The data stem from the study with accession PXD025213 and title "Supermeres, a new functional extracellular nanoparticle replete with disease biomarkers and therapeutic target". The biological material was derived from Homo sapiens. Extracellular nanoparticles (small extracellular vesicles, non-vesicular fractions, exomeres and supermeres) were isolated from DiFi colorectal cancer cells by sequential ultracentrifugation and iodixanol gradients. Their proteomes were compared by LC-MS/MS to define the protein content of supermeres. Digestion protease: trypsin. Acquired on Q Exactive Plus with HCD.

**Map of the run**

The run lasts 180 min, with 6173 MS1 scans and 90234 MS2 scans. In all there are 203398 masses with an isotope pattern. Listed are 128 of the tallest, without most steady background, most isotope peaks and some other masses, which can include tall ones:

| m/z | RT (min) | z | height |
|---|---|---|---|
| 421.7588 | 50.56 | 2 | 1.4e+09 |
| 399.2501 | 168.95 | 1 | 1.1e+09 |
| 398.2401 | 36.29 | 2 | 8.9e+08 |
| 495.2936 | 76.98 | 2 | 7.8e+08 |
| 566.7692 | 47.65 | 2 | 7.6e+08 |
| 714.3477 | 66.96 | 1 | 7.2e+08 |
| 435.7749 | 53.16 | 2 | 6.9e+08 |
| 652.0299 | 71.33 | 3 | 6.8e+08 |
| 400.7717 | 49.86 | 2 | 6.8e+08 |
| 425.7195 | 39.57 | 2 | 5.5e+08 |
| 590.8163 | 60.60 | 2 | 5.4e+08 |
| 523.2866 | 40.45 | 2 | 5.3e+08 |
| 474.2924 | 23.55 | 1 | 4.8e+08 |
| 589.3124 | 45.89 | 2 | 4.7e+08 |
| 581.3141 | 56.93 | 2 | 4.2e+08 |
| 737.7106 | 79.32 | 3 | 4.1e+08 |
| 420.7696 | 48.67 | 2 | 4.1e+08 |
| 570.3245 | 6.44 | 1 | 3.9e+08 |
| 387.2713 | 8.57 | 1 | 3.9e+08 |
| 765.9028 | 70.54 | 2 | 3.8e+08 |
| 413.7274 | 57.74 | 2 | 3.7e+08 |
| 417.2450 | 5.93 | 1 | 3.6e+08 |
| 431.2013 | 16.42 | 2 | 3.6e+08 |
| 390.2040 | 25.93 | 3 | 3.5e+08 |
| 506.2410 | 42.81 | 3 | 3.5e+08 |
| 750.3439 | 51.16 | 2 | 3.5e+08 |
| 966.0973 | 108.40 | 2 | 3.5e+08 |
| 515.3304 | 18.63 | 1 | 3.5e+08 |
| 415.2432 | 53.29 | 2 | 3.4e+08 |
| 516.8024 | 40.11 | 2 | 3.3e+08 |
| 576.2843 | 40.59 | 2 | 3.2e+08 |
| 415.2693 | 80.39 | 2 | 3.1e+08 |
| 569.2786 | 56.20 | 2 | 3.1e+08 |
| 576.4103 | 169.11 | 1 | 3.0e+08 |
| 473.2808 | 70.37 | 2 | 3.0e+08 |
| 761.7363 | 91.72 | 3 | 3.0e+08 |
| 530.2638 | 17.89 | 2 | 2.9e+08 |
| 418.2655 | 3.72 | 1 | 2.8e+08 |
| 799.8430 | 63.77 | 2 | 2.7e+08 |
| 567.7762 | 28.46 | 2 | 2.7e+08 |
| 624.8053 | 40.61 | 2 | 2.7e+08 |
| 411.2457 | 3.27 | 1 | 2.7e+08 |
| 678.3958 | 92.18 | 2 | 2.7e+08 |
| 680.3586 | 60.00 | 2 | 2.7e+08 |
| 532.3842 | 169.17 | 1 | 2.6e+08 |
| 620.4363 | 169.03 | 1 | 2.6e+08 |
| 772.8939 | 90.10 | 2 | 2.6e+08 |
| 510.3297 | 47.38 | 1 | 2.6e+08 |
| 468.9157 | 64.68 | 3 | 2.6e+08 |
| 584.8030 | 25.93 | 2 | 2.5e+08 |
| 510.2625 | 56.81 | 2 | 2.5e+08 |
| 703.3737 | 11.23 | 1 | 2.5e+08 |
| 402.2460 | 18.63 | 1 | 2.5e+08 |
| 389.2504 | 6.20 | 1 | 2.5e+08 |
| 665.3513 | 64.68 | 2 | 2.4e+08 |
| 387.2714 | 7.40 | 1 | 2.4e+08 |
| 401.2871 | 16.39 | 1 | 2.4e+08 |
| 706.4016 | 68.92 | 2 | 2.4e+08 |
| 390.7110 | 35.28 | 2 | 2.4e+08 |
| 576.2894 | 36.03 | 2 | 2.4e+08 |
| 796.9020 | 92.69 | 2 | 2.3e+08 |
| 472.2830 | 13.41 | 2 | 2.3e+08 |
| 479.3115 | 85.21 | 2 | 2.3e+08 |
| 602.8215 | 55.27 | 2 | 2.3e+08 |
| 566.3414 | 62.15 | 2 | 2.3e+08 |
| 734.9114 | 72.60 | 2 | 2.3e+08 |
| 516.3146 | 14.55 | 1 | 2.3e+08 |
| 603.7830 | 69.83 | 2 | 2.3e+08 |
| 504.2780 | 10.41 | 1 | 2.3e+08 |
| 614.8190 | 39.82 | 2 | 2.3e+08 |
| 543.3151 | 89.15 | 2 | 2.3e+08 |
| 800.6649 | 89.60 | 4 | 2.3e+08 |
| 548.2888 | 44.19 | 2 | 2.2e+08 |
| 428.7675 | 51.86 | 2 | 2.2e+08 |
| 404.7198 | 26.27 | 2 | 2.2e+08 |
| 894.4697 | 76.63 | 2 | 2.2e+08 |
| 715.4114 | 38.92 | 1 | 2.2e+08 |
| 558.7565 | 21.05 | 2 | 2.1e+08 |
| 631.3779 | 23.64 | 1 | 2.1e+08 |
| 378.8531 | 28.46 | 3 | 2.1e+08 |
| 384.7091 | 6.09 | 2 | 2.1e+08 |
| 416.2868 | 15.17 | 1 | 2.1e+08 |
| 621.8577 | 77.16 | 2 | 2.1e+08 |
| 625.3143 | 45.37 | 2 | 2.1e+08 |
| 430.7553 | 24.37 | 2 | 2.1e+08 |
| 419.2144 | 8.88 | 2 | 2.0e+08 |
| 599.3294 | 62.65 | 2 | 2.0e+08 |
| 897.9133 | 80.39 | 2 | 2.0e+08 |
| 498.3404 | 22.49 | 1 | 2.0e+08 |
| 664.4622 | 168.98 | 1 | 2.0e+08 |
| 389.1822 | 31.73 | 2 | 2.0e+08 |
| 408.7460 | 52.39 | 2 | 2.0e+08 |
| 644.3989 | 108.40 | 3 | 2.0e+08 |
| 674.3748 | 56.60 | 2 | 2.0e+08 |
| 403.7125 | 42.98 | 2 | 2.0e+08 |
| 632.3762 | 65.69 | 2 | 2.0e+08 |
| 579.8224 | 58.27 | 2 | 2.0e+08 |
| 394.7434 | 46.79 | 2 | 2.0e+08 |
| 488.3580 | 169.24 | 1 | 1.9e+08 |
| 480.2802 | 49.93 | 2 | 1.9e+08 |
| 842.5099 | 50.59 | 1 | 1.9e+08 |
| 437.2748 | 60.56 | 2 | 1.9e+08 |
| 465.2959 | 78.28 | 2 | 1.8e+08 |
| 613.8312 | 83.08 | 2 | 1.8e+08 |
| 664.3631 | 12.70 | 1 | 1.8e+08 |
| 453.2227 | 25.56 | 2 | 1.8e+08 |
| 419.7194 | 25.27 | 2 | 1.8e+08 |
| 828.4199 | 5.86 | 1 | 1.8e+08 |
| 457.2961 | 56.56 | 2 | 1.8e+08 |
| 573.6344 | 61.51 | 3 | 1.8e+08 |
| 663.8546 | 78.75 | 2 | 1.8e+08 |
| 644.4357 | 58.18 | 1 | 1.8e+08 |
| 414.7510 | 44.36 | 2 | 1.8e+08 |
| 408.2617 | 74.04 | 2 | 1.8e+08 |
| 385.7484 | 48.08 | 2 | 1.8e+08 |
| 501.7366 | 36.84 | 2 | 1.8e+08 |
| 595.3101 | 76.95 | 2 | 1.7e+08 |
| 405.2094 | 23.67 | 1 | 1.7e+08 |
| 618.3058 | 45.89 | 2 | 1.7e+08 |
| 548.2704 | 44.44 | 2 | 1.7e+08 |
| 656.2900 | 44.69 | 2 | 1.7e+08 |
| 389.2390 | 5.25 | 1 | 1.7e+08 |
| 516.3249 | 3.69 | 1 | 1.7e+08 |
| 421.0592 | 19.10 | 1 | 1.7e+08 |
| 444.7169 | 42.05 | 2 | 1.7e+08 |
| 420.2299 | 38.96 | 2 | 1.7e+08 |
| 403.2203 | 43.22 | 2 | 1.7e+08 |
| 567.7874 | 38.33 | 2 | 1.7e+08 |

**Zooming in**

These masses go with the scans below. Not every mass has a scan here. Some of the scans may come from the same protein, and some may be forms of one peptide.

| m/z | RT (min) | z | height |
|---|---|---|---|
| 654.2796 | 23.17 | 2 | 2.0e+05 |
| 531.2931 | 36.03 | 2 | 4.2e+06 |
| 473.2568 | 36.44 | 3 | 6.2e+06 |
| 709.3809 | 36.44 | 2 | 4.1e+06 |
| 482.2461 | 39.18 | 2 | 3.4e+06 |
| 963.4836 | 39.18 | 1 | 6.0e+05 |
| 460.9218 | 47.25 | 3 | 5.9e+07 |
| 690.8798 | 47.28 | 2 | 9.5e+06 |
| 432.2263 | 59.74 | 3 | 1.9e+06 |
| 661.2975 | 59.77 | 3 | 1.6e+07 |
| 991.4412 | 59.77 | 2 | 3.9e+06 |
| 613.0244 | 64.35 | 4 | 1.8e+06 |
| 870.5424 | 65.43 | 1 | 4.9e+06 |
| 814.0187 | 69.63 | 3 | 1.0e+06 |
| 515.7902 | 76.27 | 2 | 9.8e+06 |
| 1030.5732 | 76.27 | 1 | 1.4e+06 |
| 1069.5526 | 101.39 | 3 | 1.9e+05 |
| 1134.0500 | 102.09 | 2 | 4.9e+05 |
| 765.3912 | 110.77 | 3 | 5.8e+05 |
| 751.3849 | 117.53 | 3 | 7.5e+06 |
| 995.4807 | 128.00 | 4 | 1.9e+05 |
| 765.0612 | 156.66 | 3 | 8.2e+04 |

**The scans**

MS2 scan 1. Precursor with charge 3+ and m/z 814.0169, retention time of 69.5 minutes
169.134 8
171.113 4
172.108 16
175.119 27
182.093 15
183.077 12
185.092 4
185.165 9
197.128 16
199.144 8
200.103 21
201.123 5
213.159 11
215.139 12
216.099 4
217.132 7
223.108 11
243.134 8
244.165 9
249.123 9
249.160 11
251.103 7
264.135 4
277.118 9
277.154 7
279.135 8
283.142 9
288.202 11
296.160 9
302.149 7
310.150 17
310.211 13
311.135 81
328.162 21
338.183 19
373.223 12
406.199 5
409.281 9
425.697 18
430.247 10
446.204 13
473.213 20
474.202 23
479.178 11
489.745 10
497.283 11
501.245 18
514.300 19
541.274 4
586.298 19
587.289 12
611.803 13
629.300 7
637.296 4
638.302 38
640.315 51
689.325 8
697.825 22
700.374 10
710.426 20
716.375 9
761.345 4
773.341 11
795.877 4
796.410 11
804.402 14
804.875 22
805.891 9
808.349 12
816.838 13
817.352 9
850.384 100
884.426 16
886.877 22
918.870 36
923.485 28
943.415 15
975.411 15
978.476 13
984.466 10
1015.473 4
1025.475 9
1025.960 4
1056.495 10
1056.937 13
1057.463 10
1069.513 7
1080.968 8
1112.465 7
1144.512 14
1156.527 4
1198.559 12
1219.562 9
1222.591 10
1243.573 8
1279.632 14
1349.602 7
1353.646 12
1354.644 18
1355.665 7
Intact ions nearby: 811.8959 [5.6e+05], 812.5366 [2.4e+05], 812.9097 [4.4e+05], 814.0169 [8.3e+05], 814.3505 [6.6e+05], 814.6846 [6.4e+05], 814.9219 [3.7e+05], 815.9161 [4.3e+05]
Assignment: QAQYLGM[+15.9949]SC[+47.9847]DGPFKPDHYRY
Est. probability: 0.85
What each peak is: 850.384 is y6, 311.135 is b3-NH3, 640.315 is y10++, 638.302 is y4, 918.870 is y15++, 474.202 is b4-NH3, 697.825 is y11++, 328.162 is b3, 200.103 is b2, 473.213 is b4-H2O, 338.183 is y2, 586.298 is b5-H2O, 501.245 is y3, 425.697 is y6++, 310.150 is b3-H2O, 172.108 is a2, 975.411 is y16++, 182.093 is b2-H2O, 943.415 is y16-CH4SO++, 1279.632 is y10, 978.476 is y7, 611.803 is y9++, 816.838 is y13++, 1056.937 is y17++, 373.223 is int(PFK), 183.077 is b2-NH3, 808.349 is precursor-NH3+++, 587.289 is b5-NH3, 249.160 is int(YL-CO), 430.247 is int(GPFK), 1222.591 is y9, 489.745 is y7++, 689.325 is y11-NH3++, 302.149 is int(GPF), 277.154 is int(YL), 1112.465 is y18-NH3++, 171.113 is int(LG)

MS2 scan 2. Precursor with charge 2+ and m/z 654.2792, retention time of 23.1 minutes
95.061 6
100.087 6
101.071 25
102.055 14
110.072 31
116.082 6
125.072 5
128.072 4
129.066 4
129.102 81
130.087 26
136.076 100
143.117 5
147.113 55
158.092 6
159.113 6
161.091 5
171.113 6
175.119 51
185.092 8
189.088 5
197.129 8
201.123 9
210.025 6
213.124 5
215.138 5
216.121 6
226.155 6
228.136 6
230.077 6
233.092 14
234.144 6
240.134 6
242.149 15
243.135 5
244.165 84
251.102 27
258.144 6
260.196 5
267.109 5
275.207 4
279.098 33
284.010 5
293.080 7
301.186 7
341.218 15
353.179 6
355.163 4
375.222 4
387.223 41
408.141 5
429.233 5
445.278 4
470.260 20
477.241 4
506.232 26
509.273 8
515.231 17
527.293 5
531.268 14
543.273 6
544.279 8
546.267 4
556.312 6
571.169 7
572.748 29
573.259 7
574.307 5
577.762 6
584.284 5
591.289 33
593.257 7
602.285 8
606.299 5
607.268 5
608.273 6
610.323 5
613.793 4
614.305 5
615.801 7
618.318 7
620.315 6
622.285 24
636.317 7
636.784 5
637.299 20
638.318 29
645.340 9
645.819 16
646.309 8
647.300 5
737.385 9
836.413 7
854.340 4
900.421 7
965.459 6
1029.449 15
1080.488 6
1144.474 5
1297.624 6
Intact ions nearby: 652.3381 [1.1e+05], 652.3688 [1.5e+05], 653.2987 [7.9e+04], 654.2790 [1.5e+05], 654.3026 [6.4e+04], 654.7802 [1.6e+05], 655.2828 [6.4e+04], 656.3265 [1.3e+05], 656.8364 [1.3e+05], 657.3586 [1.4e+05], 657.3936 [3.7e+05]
Assignment: YDEM[+31.9898]VESM[+15.9949]KK
Est. probability: 0.90
What each peak is: 136.076 is immonium Y, 129.102 is y1-H2O, 147.113 is y1, 279.098 is b2, 572.748 is y9++, 638.318 is y5, 251.102 is a2, 506.232 is y8-H2O++, 130.087 is y1-NH3, 515.231 is y8++, 1029.449 is y8, 102.055 is immonium E, 737.385 is y6, 509.273 is y4, 571.169 is b4, 836.413 is y7-CH4SO, 900.421 is y7, 965.459 is y8-CH4SO, 620.315 is y5-H2O, 1080.488 is y9-CH4SO, 1144.474 is y9, 408.141 is b3, 445.278 is y4-CH4SO, 275.207 is y2

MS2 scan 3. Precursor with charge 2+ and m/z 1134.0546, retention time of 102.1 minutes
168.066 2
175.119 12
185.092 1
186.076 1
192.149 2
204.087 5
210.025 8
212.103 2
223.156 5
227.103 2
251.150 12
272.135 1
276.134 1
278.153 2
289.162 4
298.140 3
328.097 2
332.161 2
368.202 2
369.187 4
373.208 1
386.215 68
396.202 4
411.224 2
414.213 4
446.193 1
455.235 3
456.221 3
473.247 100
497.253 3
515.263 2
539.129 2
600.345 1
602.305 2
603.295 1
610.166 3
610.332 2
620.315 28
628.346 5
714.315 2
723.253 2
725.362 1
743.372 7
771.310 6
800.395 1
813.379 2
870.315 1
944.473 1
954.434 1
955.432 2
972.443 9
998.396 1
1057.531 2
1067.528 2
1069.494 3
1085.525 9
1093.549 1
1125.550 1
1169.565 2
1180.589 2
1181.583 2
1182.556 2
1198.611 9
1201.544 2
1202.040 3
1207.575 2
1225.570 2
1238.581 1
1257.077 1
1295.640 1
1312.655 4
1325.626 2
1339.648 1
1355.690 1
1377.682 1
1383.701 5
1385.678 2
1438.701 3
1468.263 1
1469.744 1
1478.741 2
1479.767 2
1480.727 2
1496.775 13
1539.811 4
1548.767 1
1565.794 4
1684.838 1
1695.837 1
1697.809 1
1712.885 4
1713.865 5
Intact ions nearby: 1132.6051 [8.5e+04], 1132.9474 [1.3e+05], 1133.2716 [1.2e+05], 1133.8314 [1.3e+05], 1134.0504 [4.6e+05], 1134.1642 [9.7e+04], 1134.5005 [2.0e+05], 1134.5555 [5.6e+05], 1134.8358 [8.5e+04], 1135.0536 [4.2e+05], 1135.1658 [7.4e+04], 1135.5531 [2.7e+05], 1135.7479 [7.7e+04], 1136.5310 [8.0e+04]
Assignment: HLYTLDGGDIINALC[+47.9847]FSPNR
Est. probability: 0.90
What each peak is: 473.247 is y4, 386.215 is y3, 620.315 is y5, 1496.775 is b14, 175.119 is y1, 251.150 is b2, 1085.525 is b10, 1198.611 is b11, 972.443 is b9, 743.372 is b6, 771.310 is y6, 1383.701 is b13, 223.156 is a2, 628.346 is b5, 414.213 is b3, 289.162 is y2, 396.202 is b3-H2O, 369.187 is y3-NH3, 1312.655 is b12, 456.221 is y4-NH3, 455.235 is y4-H2O, 497.253 is b4-H2O, 1057.531 is a10, 368.202 is y3-H2O, 515.263 is b4, 602.305 is y5-H2O, 1181.583 is b11-H2O isotope, 610.332 is b5-H2O, 1182.556 is y10, 955.432 is y8, 1180.589 is b11-H2O, 332.161 is int(FSP), 212.103 is int(PN), 185.092 is int(SP), 1295.640 is y11, 272.135 is y2-NH3, 954.434 is b9-H2O, 800.395 is b7, 725.362 is b6-H2O, 1355.690 is a13

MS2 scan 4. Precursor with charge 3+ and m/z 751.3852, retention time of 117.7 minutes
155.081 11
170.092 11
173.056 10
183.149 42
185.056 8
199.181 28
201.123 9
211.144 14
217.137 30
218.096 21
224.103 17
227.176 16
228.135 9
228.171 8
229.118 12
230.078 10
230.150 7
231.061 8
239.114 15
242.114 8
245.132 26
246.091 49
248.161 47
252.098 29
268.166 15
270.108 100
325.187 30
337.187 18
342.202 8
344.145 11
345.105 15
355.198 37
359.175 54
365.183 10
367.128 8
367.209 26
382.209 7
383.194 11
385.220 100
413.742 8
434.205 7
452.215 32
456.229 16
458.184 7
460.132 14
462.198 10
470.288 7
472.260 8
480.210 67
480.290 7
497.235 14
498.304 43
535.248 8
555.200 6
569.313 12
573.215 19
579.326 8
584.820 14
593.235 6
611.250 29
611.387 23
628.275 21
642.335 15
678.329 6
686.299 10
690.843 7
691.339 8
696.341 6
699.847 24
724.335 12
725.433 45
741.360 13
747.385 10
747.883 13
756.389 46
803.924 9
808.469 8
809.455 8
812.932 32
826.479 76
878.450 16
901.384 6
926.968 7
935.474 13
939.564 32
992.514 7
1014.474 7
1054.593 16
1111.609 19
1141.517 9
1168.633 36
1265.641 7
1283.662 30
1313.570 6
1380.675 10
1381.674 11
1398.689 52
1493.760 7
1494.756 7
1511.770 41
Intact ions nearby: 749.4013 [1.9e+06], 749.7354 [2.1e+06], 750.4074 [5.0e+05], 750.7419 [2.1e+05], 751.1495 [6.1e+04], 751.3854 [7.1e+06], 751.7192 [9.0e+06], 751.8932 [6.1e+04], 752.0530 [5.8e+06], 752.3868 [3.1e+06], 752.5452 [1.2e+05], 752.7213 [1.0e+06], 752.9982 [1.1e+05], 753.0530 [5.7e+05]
Assignment: DGPLNMILDDGGDLTNLIHTK
Est. probability: 0.99
What each peak is: 270.108 is b3, 385.220 is y3, 826.479 is y7, 480.210 is b5-NH3, 359.175 is int(LNM), 1398.689 is y13, 246.091 is int(NM), 248.161 is y2, 756.389 is y14++, 725.433 is y6, 498.304 is y4, 183.149 is int(PL-CO), 1511.770 is y14, 355.198 is a4, 1168.633 is y11, 939.564 is y8, 812.932 is y15++, 217.137 is int(MI-CO), 325.187 is int(PLN), 1283.662 is y12, 611.250 is b6-NH3, 252.098 is b3-H2O, 199.181 is int(IL-CO), 367.209 is y3-H2O, 245.132 is int(MI), 699.847 is y13++, 611.387 is y5, 628.275 is b6, 218.096 is int(NM-CO), 1111.609 is y10, 878.450 is y16++, 227.176 is int(IL), 1054.593 is y9, 456.229 is int(PLNM), 345.105 is int(DDGG), 239.114 is int(HT), 268.166 is int(GPL), 642.335 is y12++, 497.235 is b5, 211.144 is int(PL), 584.820 is y11++, 741.360 is b7, 935.474 is y17++, 747.883 is y14-H2O++ isotope, 569.313 is int(PLNMI), 229.118 is int(LD), 724.335 is b7-NH3, 155.081 is int(GP), 383.194 is b4, 344.145 is int(LDD), 1381.674 is y13-H2O isotope, 1380.675 is y13-H2O, 747.385 is y14-H2O++, 173.056 is b2, 365.183 is b4-H2O, 230.078 is int(DGG), 228.135 is int(LN), 201.123 is int(LD-CO), 803.924 is y15-H2O++, 1141.517 is b11, 472.260 is int(LNMI), 342.202 is int(ILD), 231.061 is int(DD), 242.114 is a3, 691.339 is y13-NH3++, 808.469 is y7-H2O, 809.455 is y7-NH3, 413.742 is y7++, 1265.641 is y12-H2O, 470.288 is y8++, 1494.756 is y14-NH3, 926.968 is y17-NH3++, 690.843 is y13-H2O++, 1493.760 is y14-H2O, 382.209 is int(GPLN), 480.290 is y4-H2O, 230.150 is y2-H2O, 1313.570 is b13

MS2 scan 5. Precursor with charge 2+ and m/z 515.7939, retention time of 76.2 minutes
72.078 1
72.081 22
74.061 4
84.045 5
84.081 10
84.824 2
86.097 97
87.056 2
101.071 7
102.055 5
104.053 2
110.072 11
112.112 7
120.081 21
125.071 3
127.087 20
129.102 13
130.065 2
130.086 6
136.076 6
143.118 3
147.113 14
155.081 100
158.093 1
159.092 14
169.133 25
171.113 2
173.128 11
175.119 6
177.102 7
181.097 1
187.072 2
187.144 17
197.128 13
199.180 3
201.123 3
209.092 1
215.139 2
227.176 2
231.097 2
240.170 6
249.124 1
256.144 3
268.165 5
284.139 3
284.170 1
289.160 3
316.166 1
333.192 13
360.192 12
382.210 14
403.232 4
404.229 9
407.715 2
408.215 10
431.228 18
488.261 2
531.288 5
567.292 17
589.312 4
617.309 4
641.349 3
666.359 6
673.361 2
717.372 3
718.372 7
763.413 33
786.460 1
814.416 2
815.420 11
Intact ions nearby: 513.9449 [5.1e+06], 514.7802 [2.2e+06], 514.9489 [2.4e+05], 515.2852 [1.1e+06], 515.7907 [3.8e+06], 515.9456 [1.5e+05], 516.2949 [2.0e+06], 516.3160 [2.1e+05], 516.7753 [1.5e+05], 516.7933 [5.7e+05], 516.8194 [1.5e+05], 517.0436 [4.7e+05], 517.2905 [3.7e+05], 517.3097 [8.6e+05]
Assignment: [+26.0157]-AGIPVYAWK
Est. probability: 0.85
What each peak is: 155.081 is b2, 86.097 is immonium L/I, 763.413 is y6, 169.133 is int(PV-CO), 72.081 is immonium V, 127.087 is a2, 431.228 is int(PVYA), 567.292 is y4, 159.092 is immonium W, 147.113 is y1, 382.210 is y6++, 197.128 is int(PV), 333.192 is y2, 129.102 is y1-H2O, 360.192 is int(PVY), 84.081 is immonium K-NH3, 404.229 is y3, 666.359 is y5, 136.076 is immonium Y, 130.086 is y1-NH3, 240.170 is a3, 268.165 is b3, 617.309 is int(PVYAW), 143.118 is int(GI-CO), 171.113 is int(GI), 316.166 is y2-NH3

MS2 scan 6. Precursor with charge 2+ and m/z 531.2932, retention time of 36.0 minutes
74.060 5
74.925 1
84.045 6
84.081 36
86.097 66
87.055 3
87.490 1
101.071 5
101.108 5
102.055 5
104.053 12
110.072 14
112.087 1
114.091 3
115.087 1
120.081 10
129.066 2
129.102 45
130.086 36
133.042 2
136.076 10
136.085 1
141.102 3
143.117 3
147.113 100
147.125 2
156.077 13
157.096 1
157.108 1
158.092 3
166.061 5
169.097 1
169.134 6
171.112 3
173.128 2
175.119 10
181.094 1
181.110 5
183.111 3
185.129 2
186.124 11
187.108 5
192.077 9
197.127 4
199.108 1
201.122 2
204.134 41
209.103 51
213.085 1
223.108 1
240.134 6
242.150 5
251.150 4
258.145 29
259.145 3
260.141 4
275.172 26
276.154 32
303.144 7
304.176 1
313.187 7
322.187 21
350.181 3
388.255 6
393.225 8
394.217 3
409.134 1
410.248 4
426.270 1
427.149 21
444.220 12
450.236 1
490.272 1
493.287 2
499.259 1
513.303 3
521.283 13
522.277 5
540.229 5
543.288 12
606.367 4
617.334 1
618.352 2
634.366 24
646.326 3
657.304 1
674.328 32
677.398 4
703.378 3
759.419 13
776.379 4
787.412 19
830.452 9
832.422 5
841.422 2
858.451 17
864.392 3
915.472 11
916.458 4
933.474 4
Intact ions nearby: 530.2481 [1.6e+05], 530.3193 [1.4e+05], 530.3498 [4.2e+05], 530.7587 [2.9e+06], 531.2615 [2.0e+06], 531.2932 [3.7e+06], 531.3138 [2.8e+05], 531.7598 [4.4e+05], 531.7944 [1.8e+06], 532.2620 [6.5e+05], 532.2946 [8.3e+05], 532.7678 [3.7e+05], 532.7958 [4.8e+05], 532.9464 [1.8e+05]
Assignment: RATDVMIAGK
Est. probability: 0.99
What each peak is: 147.113 is y1, 86.097 is immonium L/I, 129.102 is y1-H2O, 204.134 is y2, 84.081 is immonium K-NH3, 130.086 is y1-NH3, 674.328 is b6, 258.145 is y3-NH3, 275.172 is y3, 787.412 is b7, 858.451 is b8, 759.419 is a7, 543.288 is b5, 104.053 is immonium M, 444.220 is b4, 915.472 is b9, 186.124 is y2-H2O, 830.452 is a8, 388.255 is y4, 242.150 is int(IAG), 187.108 is y2-NH3, 101.071 is int(AG-CO), 101.108 is immonium K, 74.060 is immonium T, 129.066 is int(AG), 185.129 is int(IA), 841.422 is b8-NH3, 112.087 is immonium R-NH3, 657.304 is b6-NH3

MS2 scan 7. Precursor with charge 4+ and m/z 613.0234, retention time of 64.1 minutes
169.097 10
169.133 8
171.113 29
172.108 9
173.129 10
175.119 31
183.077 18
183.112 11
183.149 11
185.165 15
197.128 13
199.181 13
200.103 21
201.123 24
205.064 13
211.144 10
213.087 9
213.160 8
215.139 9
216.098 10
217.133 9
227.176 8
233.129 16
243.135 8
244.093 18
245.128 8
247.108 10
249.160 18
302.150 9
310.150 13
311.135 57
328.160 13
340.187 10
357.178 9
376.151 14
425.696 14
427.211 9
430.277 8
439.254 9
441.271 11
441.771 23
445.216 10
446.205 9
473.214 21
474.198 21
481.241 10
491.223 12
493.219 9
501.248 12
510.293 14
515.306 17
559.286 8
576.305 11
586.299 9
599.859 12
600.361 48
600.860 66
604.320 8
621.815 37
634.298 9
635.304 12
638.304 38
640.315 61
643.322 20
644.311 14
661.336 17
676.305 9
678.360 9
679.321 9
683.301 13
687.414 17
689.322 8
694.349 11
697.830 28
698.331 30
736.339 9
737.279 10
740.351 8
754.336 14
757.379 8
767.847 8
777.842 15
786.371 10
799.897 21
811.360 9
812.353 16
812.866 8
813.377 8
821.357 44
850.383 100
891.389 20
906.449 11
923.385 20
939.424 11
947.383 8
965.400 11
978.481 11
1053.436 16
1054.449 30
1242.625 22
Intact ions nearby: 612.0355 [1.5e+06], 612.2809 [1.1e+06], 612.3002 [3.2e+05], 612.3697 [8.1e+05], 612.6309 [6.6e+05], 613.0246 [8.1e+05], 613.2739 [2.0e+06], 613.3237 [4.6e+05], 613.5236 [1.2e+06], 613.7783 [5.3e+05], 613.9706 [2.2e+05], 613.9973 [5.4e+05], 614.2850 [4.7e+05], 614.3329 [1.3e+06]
Compared with scan 1, the neutral mass is about 9.04 Da heavier. The peaks in common include that scan's b3, y3, y4, y6, y6++, y7, y10++ and y11++. Shifted by that mass, divided by the ion's charge: scan 1's y13++ to 821.357, y15++ to 923.385.
Assignment: QAQYLGM[+15.9949]SC[+57.0215]DGPFKPDHYRY
Est. probability: 0.99
What each peak is: 850.383 is y6, 640.315 is y10++, 311.135 is b3-NH3, 821.357 is y13++, 638.304 is y4, 698.331 is y11++ isotope, 697.830 is y11++, 200.103 is b2, 473.214 is b4-H2O, 474.198 is b4-NH3, 923.385 is y15++, 643.322 is b6-H2O, 891.389 is y15-CH4SO++, 183.077 is b2-NH3, 661.336 is b6, 812.353 is y13-H2O++, 777.842 is y12++, 644.311 is b6-NH3, 425.696 is y6++, 310.150 is b3-H2O, 328.160 is b3, 501.248 is y3, 491.223 is b4, 978.481 is y7, 172.108 is a2, 586.299 is b5-H2O, 302.150 is int(GPF), 427.211 is y10+++, 689.322 is y11-NH3++

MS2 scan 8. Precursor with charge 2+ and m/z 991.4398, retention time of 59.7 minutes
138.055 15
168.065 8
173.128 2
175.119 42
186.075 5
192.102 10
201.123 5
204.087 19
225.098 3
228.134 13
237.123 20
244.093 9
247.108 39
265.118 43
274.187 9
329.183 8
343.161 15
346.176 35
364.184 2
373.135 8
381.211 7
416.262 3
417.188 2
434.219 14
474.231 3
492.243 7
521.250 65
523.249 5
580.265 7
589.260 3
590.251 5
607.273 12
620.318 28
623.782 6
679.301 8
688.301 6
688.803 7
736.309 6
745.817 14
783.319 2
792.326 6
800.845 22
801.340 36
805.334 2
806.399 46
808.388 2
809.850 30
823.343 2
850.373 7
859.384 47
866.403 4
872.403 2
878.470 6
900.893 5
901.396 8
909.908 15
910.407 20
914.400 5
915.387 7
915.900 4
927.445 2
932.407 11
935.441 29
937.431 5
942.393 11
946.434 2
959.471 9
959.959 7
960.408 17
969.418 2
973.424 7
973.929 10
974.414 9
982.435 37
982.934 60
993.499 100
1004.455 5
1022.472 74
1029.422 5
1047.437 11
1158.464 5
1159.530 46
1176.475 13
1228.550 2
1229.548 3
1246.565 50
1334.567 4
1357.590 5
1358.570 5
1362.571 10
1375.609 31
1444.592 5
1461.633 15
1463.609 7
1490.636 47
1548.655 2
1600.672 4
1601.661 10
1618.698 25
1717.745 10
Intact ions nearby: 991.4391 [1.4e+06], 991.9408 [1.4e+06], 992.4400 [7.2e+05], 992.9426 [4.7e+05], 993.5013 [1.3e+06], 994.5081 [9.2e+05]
Assignment: YTVQDESHSEWVSC[+57.0215]VR
Est. probability: 0.99
What each peak is: 1022.472 is y8, 521.250 is y4, 982.934 is precursor-NH3++, 1246.565 is y10, 859.384 is y14++, 1490.636 is y12, 806.399 is y6, 1159.530 is y9, 265.118 is b2, 175.119 is y1, 247.108 is b2-H2O, 982.435 is precursor-H2O++, 801.340 is y13-NH3++, 346.176 is b3-H2O, 1375.609 is y11, 809.850 is y13++, 935.441 is y7, 620.318 is y5, 1618.698 is y13, 800.845 is y13-H2O++, 237.123 is a2, 910.407 is y15++ isotope, 960.408 is b8, 1461.633 is b12, 343.161 is int(VQD), 909.908 is y15++, 434.219 is y3, 745.817 is y12++, 1176.475 is b10, 228.134 is int(VQ), 607.273 is b5, 932.407 is a8, 942.393 is b8-H2O, 1047.437 is b9, 1362.571 is b11, 1601.661 is y13-NH3, 1717.745 is y14, 274.187 is y2, 244.093 is int(QD), 373.135 is int(QDE), 679.301 is y11-H2O++, 901.396 is y15-NH3++, 329.183 is int(TVQ), 492.243 is b4, 850.373 is y14-H2O++, 580.265 is y9++, 688.803 is y11++ isotope, 688.301 is y11++, 623.782 is y10++, 736.309 is b6, 1158.464 is b10-H2O, 900.893 is y15-H2O++, 1357.590 is y11-H2O, 1444.592 is b12-NH3, 1358.570 is y11-NH3, 1029.422 is b9-H2O, 590.251 is b5-NH3, 1004.455 is y8-H2O, 201.123 is int(TV), 1334.567 is a11, 1600.672 is y13-H2O, 1229.548 is y10-NH3, 225.098 is int(SH), 474.231 is b4-H2O, 589.260 is b5-H2O, 417.188 is y3-NH3, 1548.655 is b13, 805.334 is b7-H2O, 823.343 is b7, 173.128 is int(TV-CO), 364.184 is b3, 1228.550 is y10-H2O

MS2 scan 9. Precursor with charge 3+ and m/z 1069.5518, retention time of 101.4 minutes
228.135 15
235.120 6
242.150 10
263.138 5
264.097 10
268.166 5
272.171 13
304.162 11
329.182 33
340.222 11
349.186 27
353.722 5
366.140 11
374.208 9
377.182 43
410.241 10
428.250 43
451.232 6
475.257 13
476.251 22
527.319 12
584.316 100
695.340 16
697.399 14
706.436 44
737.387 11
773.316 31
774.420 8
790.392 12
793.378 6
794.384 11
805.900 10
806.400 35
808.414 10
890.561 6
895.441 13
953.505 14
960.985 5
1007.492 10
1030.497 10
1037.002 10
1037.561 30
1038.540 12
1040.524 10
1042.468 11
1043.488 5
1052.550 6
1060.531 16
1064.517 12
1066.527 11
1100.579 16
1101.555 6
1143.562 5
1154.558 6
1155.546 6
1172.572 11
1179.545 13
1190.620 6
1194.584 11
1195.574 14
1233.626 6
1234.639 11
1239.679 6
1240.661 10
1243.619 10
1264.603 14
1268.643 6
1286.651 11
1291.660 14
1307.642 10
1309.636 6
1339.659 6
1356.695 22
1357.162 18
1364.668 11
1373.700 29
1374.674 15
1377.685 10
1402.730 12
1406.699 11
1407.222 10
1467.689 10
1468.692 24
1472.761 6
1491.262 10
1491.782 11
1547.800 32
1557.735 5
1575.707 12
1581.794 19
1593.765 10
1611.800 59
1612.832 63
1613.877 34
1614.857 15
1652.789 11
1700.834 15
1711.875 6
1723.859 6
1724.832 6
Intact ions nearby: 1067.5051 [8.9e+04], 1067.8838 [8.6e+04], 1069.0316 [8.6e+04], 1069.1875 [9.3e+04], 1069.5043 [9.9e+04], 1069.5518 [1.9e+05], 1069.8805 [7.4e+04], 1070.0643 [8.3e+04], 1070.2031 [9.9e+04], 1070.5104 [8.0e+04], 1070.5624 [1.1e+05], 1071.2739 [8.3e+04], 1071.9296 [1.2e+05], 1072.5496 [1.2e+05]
Assignment: none found

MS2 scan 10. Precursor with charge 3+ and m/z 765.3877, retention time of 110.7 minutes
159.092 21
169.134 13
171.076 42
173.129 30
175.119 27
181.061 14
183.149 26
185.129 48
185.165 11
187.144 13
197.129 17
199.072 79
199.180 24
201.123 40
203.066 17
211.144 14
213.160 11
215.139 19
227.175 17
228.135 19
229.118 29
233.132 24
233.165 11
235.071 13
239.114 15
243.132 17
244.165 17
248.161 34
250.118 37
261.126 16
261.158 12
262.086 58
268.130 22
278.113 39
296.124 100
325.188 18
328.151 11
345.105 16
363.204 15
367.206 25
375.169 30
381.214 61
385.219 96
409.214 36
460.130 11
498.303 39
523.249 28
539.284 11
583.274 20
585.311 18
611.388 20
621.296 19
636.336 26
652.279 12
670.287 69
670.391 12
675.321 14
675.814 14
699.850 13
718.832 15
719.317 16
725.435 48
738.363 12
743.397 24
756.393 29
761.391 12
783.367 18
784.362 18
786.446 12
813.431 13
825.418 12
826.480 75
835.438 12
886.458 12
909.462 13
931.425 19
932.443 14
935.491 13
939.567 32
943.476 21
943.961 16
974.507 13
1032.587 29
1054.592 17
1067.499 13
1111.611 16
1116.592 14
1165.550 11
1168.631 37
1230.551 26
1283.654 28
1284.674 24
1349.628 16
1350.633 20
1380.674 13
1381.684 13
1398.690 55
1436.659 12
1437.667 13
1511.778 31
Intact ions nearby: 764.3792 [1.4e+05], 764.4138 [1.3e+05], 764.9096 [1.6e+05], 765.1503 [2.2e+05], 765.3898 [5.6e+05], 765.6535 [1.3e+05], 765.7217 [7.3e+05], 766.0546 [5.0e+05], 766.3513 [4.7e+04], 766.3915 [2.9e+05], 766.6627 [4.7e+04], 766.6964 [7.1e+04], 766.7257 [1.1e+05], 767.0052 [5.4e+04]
Compared with scan 4, the neutral mass is about 42.01 Da heavier. The peaks in common include scan 4's y9, y10, y11, y12, y13, y13++, y14 and y14++. Moved by the same mass: scan 4's b6 to 670.287, b7 to 783.367.
Assignment: [+26.0157]-DGPLNM[+15.9949]ILDDGGDLTNLIHTK
Est. probability: 0.85
What each peak is: 296.124 is b3, 385.219 is y3, 199.072 is b2, 826.480 is y7, 670.287 is b6, 381.214 is a4, 262.086 is int(NM[+15.9949]), 1398.690 is y13, 725.435 is y6, 171.076 is a2, 201.123 is int(LD-CO), 278.113 is b3-H2O, 498.303 is y4, 1168.631 is y11, 409.214 is b4, 248.161 is y2, 939.567 is y8, 1511.778 is y14, 375.169 is int(LNM[+15.9949]), 756.393 is y14++, 229.118 is int(LD), 523.249 is b5, 1283.654 is y12, 183.149 is int(PL-CO), 367.206 is y3-H2O, 199.180 is int(IL-CO), 233.132 is int(M[+15.9949]I-CO), 268.130 is a3, 943.476 is y17++, 611.388 is y5, 228.135 is int(LN), 215.139 is int(LT), 585.311 is int(PLNM[+15.9949]I), 325.188 is int(PLN), 783.367 is b7, 227.175 is int(IL), 197.129 is int(LT-H2O), 1054.592 is y9, 261.126 is int(M[+15.9949]I), 345.105 is int(DDGG), 1111.611 is y10, 239.114 is int(HT), 181.061 is b2-H2O, 211.144 is int(PL), 699.850 is y13++, 1381.684 is y13-NH3, 1380.674 is y13-H2O, 187.144 is int(LT-CO), 886.458 is y16++, 652.279 is b6-H2O

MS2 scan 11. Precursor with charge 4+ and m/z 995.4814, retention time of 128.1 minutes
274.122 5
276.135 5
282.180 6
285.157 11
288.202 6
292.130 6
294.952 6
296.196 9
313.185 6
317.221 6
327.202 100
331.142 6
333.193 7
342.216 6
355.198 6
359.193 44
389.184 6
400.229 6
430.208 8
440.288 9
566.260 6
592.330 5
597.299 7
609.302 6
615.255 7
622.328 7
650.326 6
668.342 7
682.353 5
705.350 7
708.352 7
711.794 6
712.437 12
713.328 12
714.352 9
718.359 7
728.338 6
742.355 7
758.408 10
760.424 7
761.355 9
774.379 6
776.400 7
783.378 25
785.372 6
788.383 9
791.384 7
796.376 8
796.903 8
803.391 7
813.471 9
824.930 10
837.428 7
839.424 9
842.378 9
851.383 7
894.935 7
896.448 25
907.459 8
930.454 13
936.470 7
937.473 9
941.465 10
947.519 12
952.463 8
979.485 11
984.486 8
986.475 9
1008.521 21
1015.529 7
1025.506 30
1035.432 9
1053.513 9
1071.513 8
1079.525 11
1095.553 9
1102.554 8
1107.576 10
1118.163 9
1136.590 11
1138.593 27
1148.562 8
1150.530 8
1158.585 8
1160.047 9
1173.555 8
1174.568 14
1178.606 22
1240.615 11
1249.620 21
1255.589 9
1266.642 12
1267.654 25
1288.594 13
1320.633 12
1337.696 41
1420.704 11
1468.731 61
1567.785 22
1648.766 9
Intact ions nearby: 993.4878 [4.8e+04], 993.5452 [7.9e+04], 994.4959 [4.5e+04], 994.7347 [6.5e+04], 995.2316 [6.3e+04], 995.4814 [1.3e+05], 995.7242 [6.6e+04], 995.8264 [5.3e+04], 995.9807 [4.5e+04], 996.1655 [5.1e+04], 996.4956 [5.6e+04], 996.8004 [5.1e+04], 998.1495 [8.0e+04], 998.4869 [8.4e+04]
Assignment: LVNLGC[+57.0215]AMGHPSFVM[+15.9949]SNSFTNQVMAQIELWTHPDK isolated at M+3
Est. probability: 0.70
Next best: LVNLGC[+57.0215]AM[+15.9949]GHPSFVMSNSFTNQVMAQIELWTHPDK isolated at M+3 0.15
Too few site-determining ions to place the modification firmly.
What each peak is under the best match: 327.202 is b3, 1468.731 is y12, 359.193 is y3, 1337.696 is y11, 1025.506 is y8, 1138.593 is y9, 896.448 is y7, 1267.654 is y10 isotope, 783.378 is y6, 1567.785 is y13, 1249.620 is y10-NH3, 1320.633 is y11-NH3, 1266.642 is y10, 285.157 is int(NLG), 839.424 is y14-H2O++, 1053.513 is b10, 842.378 is b8-NH3, 440.288 is b4, 1150.530 is b11, 1173.555 is y20++, 597.299 is y5, 742.355 is b14++, 313.185 is int(AQI), 331.142 is int(LGC[+57.0215])

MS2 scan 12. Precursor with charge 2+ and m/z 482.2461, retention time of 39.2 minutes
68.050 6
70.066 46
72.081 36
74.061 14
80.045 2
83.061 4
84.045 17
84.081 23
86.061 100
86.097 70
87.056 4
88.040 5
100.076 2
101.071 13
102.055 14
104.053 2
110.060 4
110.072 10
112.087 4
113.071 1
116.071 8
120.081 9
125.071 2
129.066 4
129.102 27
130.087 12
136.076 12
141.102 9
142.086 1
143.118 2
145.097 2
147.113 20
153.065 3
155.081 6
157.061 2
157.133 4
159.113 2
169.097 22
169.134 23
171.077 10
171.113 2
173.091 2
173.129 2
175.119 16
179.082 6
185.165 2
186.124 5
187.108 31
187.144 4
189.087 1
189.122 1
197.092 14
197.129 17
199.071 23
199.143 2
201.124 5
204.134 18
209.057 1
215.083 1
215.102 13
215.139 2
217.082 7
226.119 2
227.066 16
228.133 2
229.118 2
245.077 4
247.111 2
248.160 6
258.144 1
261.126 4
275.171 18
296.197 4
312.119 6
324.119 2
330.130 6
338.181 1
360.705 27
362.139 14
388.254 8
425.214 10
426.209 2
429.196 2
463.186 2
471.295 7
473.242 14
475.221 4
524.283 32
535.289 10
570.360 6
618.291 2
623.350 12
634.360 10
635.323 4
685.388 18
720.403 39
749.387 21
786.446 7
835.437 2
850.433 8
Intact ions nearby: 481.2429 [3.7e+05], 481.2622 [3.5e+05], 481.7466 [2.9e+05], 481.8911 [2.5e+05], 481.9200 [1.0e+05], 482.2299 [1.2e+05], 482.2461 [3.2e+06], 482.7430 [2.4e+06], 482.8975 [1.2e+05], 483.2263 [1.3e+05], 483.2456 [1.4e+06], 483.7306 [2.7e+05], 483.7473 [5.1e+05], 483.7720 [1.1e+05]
Against scan 6, the neutral mass is about 98.09 Da lighter. Recurring here: that scan's y1, y2, y3 and y4.
Assignment: [+42.0106]-ATDVM[+15.9949]IAGK
Est. probability: 0.85
What each peak is: 86.061 is a1, 86.097 is immonium L/I, 72.081 is immonium V, 187.108 is a2, 129.102 is y1-H2O, 84.081 is immonium K-NH3, 749.387 is y7, 147.113 is y1, 204.134 is y2, 685.388 is y7-CH4SO, 275.171 is y3, 473.242 is precursor-H2O++, 74.061 is immonium T, 197.092 is b2-H2O, 362.139 is int(DVM[+15.9949]), 215.102 is b2, 130.087 is y1-NH3, 535.289 is y5, 634.360 is y6, 388.254 is y4, 850.433 is y8, 471.295 is y5-CH4SO, 570.360 is y6-CH4SO, 312.119 is b3-H2O, 330.130 is b3, 186.124 is y2-H2O, 88.040 is immonium D, 475.221 is int(DVM[+15.9949]I), 463.186 is int(TDVM[+15.9949]), 429.196 is b4, 104.053 is immonium M, 258.144 is y3-NH3

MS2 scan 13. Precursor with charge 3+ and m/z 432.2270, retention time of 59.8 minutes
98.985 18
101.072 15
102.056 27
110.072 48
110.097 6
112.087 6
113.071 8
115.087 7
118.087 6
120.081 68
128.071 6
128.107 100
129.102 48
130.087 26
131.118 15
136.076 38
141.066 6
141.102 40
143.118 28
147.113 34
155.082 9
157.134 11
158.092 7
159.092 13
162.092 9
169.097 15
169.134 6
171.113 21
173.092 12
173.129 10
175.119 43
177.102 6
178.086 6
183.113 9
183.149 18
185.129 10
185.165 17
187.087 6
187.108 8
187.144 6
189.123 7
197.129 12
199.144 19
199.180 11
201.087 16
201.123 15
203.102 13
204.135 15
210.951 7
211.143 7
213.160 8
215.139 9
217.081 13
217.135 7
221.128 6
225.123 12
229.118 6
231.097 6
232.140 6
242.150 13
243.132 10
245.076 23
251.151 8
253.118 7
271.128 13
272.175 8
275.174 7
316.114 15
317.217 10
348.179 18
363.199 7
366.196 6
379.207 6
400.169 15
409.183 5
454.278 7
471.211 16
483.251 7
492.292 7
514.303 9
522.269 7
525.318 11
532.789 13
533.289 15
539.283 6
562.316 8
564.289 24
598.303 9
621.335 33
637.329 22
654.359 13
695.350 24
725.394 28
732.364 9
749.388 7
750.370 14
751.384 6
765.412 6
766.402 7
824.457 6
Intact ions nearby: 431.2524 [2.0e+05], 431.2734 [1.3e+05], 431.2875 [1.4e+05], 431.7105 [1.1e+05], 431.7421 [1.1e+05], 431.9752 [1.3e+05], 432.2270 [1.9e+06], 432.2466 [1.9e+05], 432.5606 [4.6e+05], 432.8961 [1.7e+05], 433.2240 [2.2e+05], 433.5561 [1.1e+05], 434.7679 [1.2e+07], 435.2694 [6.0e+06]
Assignment: [+42.0106]-LDEAVAEAHLGK
Est. probability: 0.85
What each peak is: 128.107 is a1, 129.102 is y1-H2O, 110.072 is immonium H, 147.113 is y1, 725.394 is y7, 102.056 is immonium E, 130.087 is y1-NH3, 637.329 is y6-NH3, 471.211 is b4, 204.135 is y2, 400.169 is b3, 316.114 is int(DEA), 271.128 is b2, 242.150 is int(AVA), 654.359 is y6, 525.318 is y5, 243.132 is a2, 317.217 is y3, 187.108 is y2-NH3, 454.278 is y4, 363.199 is y7++, 253.118 is b2-H2O, 379.207 is int(AHLG), 824.457 is y8, 409.183 is int(AEAH)

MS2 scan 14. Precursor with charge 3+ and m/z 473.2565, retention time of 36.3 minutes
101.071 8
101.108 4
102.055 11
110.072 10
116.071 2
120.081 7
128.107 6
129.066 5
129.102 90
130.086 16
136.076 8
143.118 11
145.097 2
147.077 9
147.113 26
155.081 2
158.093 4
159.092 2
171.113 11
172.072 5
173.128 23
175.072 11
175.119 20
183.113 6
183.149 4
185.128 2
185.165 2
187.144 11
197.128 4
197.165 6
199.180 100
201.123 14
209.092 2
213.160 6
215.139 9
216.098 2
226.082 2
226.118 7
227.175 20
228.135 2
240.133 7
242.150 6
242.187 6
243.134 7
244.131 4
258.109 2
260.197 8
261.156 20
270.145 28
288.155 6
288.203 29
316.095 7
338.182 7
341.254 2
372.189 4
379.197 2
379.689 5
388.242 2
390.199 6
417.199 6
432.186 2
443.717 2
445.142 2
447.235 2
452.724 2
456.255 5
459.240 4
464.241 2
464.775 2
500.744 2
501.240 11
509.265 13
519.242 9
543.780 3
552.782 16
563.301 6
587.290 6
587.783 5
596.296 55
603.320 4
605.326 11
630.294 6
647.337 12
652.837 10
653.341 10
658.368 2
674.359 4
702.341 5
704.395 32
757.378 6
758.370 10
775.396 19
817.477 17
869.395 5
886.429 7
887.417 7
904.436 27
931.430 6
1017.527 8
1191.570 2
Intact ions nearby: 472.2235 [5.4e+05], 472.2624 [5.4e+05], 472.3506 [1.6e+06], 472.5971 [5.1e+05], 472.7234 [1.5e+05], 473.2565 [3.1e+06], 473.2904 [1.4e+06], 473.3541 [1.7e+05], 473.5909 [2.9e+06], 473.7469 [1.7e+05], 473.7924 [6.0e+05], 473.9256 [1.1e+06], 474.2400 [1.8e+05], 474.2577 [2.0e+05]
Assignment: IISSIEQKEENK
Est. probability: 0.99
What each peak is: 199.180 is a2, 129.102 is y1-H2O, 596.296 is y10++, 270.145 is int(ISS-H2O), 904.436 is y7, 147.113 is y1, 173.128 is int(IS-CO), 261.156 is y2, 227.175 is b2, 775.396 is y6, 130.086 is y1-NH3, 552.782 is y9++, 201.123 is int(IS), 509.265 is y8++, 647.337 is y5, 102.055 is immonium E, 175.072 is int(SS), 758.370 is y6-NH3, 653.341 is y11++ isotope, 652.837 is y11++, 147.077 is int(SS-CO), 215.139 is int(IE-CO), 519.242 is y4, 101.071 is immonium Q, 1017.527 is y8, 886.429 is y7-H2O, 887.417 is y7-NH3, 243.134 is int(IE), 390.199 is y3, 417.199 is int(SSIE), 183.113 is int(IS-H2O), 587.290 is y10-H2O++, 288.155 is int(ISS), 757.378 is y6-H2O, 379.689 is y6-NH3++, 587.783 is y10-NH3++, 101.108 is immonium K, 244.131 is y2-NH3, 372.189 is y3-H2O, 543.780 is y9-H2O++, 443.717 is y7-H2O++, 258.109 is int(EQ), 379.197 is y6-H2O++, 452.724 is y7++

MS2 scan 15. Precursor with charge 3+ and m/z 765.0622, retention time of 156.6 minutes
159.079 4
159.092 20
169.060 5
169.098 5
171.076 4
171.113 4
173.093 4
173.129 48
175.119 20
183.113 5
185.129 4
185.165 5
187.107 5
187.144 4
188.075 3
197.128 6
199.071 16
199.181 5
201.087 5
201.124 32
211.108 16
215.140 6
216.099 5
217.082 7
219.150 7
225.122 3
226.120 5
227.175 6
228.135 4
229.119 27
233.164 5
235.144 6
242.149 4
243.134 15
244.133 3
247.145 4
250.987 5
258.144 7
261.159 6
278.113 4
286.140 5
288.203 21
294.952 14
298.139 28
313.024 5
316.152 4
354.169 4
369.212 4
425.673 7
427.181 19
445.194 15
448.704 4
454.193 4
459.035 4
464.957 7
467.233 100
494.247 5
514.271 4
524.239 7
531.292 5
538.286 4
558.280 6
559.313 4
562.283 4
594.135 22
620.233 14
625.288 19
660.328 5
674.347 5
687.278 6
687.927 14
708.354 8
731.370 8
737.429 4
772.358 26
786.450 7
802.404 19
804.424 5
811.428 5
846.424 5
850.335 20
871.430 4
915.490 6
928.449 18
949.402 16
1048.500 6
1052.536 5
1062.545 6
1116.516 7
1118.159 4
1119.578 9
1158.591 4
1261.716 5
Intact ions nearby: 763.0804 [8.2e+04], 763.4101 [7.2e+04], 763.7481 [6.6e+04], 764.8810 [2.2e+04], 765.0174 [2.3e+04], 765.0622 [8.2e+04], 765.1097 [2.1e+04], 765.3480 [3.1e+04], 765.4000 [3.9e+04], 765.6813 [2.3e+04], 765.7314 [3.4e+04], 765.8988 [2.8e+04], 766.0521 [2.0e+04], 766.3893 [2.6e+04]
Assignment: [+42.0106]-SVSEIFVELQGFLAAEQDIR
Est. probability: 0.99
What each peak is: 201.124 is a2, 298.139 is b3-H2O, 229.119 is b2, 288.203 is y2, 175.119 is y1, 802.404 is y7, 427.181 is b4-H2O, 211.108 is b2-H2O, 445.194 is b4, 1119.578 is y10, 731.370 is y6, 915.490 is y8, 1062.545 is y9, 558.280 is b5, 531.292 is y4, 660.328 is y5, 804.424 is b7, 316.152 is b3, 514.271 is y4-NH3

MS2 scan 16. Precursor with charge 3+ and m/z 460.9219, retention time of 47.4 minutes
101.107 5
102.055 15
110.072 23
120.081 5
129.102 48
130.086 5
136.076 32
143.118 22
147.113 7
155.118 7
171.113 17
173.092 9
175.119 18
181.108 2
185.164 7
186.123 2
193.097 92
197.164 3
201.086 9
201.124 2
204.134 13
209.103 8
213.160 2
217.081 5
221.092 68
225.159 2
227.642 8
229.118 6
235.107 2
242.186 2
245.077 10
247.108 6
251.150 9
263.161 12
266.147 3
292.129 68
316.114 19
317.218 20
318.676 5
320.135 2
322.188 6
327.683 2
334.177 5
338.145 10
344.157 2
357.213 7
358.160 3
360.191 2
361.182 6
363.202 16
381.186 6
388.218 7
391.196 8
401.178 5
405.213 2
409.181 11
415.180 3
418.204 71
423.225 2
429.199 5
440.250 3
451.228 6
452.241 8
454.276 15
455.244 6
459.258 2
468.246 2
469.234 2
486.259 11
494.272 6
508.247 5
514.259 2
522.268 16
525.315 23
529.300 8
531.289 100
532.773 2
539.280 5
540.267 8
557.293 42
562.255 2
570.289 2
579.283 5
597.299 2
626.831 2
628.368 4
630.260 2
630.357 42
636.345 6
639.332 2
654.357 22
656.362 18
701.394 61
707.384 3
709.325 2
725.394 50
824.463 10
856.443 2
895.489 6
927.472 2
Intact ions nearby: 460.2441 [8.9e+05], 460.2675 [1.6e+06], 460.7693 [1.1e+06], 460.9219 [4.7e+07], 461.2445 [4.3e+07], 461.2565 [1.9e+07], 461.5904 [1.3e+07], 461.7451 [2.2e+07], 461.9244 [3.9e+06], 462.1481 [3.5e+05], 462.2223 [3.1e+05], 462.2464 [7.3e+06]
Relative to scan 13, this peptide measures about 86.08 Da heavier. Shared peaks include that scan's y2, y3, y4, y5, y6, y7, y7++ and y8. Shifted by that mass: scan 13's b2 to 357.213 (b3 here), b3 to 486.259 (b4 here), b4 to 557.293 (b5 here).
Assignment: KLDEAVAEAHLGK
Est. probability: 0.99
What each peak is: 725.394 is y7, 129.102 is y1-H2O, 557.293 is b5, 525.315 is y5, 110.072 is immonium H, 654.357 is y6, 317.218 is y3, 316.114 is int(DEA), 656.362 is b6, 363.202 is y7++, 102.055 is immonium E, 454.276 is y4, 204.134 is y2, 263.161 is y5++, 486.259 is b4, 409.181 is int(AEAH), 338.145 is int(EAH), 824.463 is y8, 529.300 is a5, 540.267 is b5-NH3, 227.642 is y4++, 147.113 is y1, 357.213 is b3, 455.244 is precursor-NH3+++, 322.188 is int(AHL), 451.228 is int(EAHL), 636.345 is y6-H2O, 429.199 is int(LDEA), 101.107 is a1, 318.676 is y6-H2O++, 130.086 is y1-NH3, 539.280 is b5-H2O, 628.368 is a6, 358.160 is int(LDE), 415.180 is int(DEAV), 707.384 is y7-H2O, 242.186 is b2, 927.472 is b9, 639.332 is b6-NH3, 626.831 is y12++, 320.135 is int(EAH-H2O), 532.773 is b10++, 327.683 is y6++, 469.234 is b4-NH3, 856.443 is b8, 186.123 is y2-H2O, 570.289 is y11++, 225.159 is b2-NH3, 468.246 is b4-H2O

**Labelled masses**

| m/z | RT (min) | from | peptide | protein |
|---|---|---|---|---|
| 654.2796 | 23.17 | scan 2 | YDEM[+31.9898]VESM[+15.9949]KK | YWHAE |
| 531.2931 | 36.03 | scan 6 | RATDVMIAGK | AHCY |
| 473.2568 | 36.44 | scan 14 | IISSIEQKEENK | YWHAE |
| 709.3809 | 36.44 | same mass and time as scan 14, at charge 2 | IISSIEQKEENK | YWHAE |
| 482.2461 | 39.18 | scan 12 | [+42.0106]-ATDVM[+15.9949]IAGK | AHCY |
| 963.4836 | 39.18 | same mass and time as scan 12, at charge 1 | [+42.0106]-ATDVM[+15.9949]IAGK | AHCY |
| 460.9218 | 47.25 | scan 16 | KLDEAVAEAHLGK | AHCY |
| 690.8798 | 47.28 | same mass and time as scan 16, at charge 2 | KLDEAVAEAHLGK | AHCY |
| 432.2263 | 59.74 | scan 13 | [+42.0106]-LDEAVAEAHLGK | AHCY |
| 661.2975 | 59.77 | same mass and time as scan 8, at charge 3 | YTVQDESHSEWVSC[+57.0215]VR | RACK1 |
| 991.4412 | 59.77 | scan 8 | YTVQDESHSEWVSC[+57.0215]VR | RACK1 |
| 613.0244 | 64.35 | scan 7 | QAQYLGM[+15.9949]SC[+57.0215]DGPFKPDHYRY | AHCY |
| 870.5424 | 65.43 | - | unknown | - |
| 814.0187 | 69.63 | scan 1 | QAQYLGM[+15.9949]SC[+47.9847]DGPFKPDHYRY | AHCY |
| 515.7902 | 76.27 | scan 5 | [+26.0157]-AGIPVYAWK | AHCY |
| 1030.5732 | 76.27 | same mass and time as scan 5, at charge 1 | [+26.0157]-AGIPVYAWK | AHCY |
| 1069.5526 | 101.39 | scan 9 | unknown | - |
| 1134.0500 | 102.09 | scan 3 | HLYTLDGGDIINALC[+47.9847]FSPNR | RACK1 |
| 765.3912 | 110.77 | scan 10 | [+26.0157]-DGPLNM[+15.9949]ILDDGGDLTNLIHTK | AHCY |
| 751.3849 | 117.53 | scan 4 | DGPLNMILDDGGDLTNLIHTK | AHCY |
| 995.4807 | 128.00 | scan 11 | LVNLGC[+57.0215]AMGHPSFVM[+15.9949]SNSFTNQVMAQIELWTHPDK isolated at M+3 (site uncertain) | AHCY |
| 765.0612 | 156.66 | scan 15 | [+42.0106]-SVSEIFVELQGFLAAEQDIR | TSN |

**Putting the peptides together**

- Scans 1, 4, 5, 6, 7, 10, 11, 12, 13 and 16: 8 peptides of Adenosylhomocysteinase (AHCY, P23526). These scans cover residues 95-103, 122-142, 205-214, 344-378, 389-401 and 413-432 of its 432 residues.
- Scans 2 and 14: 2 peptides of 14-3-3 protein epsilon (YWHAE, P62258). These scans cover residues 20-29 and 62-73 of its 255 residues.
- Scans 3 and 8: 2 peptides of Small ribosomal subunit protein RACK1 (RACK1, P63244). These scans cover residues 140-155 and 226-245 of its 317 residues.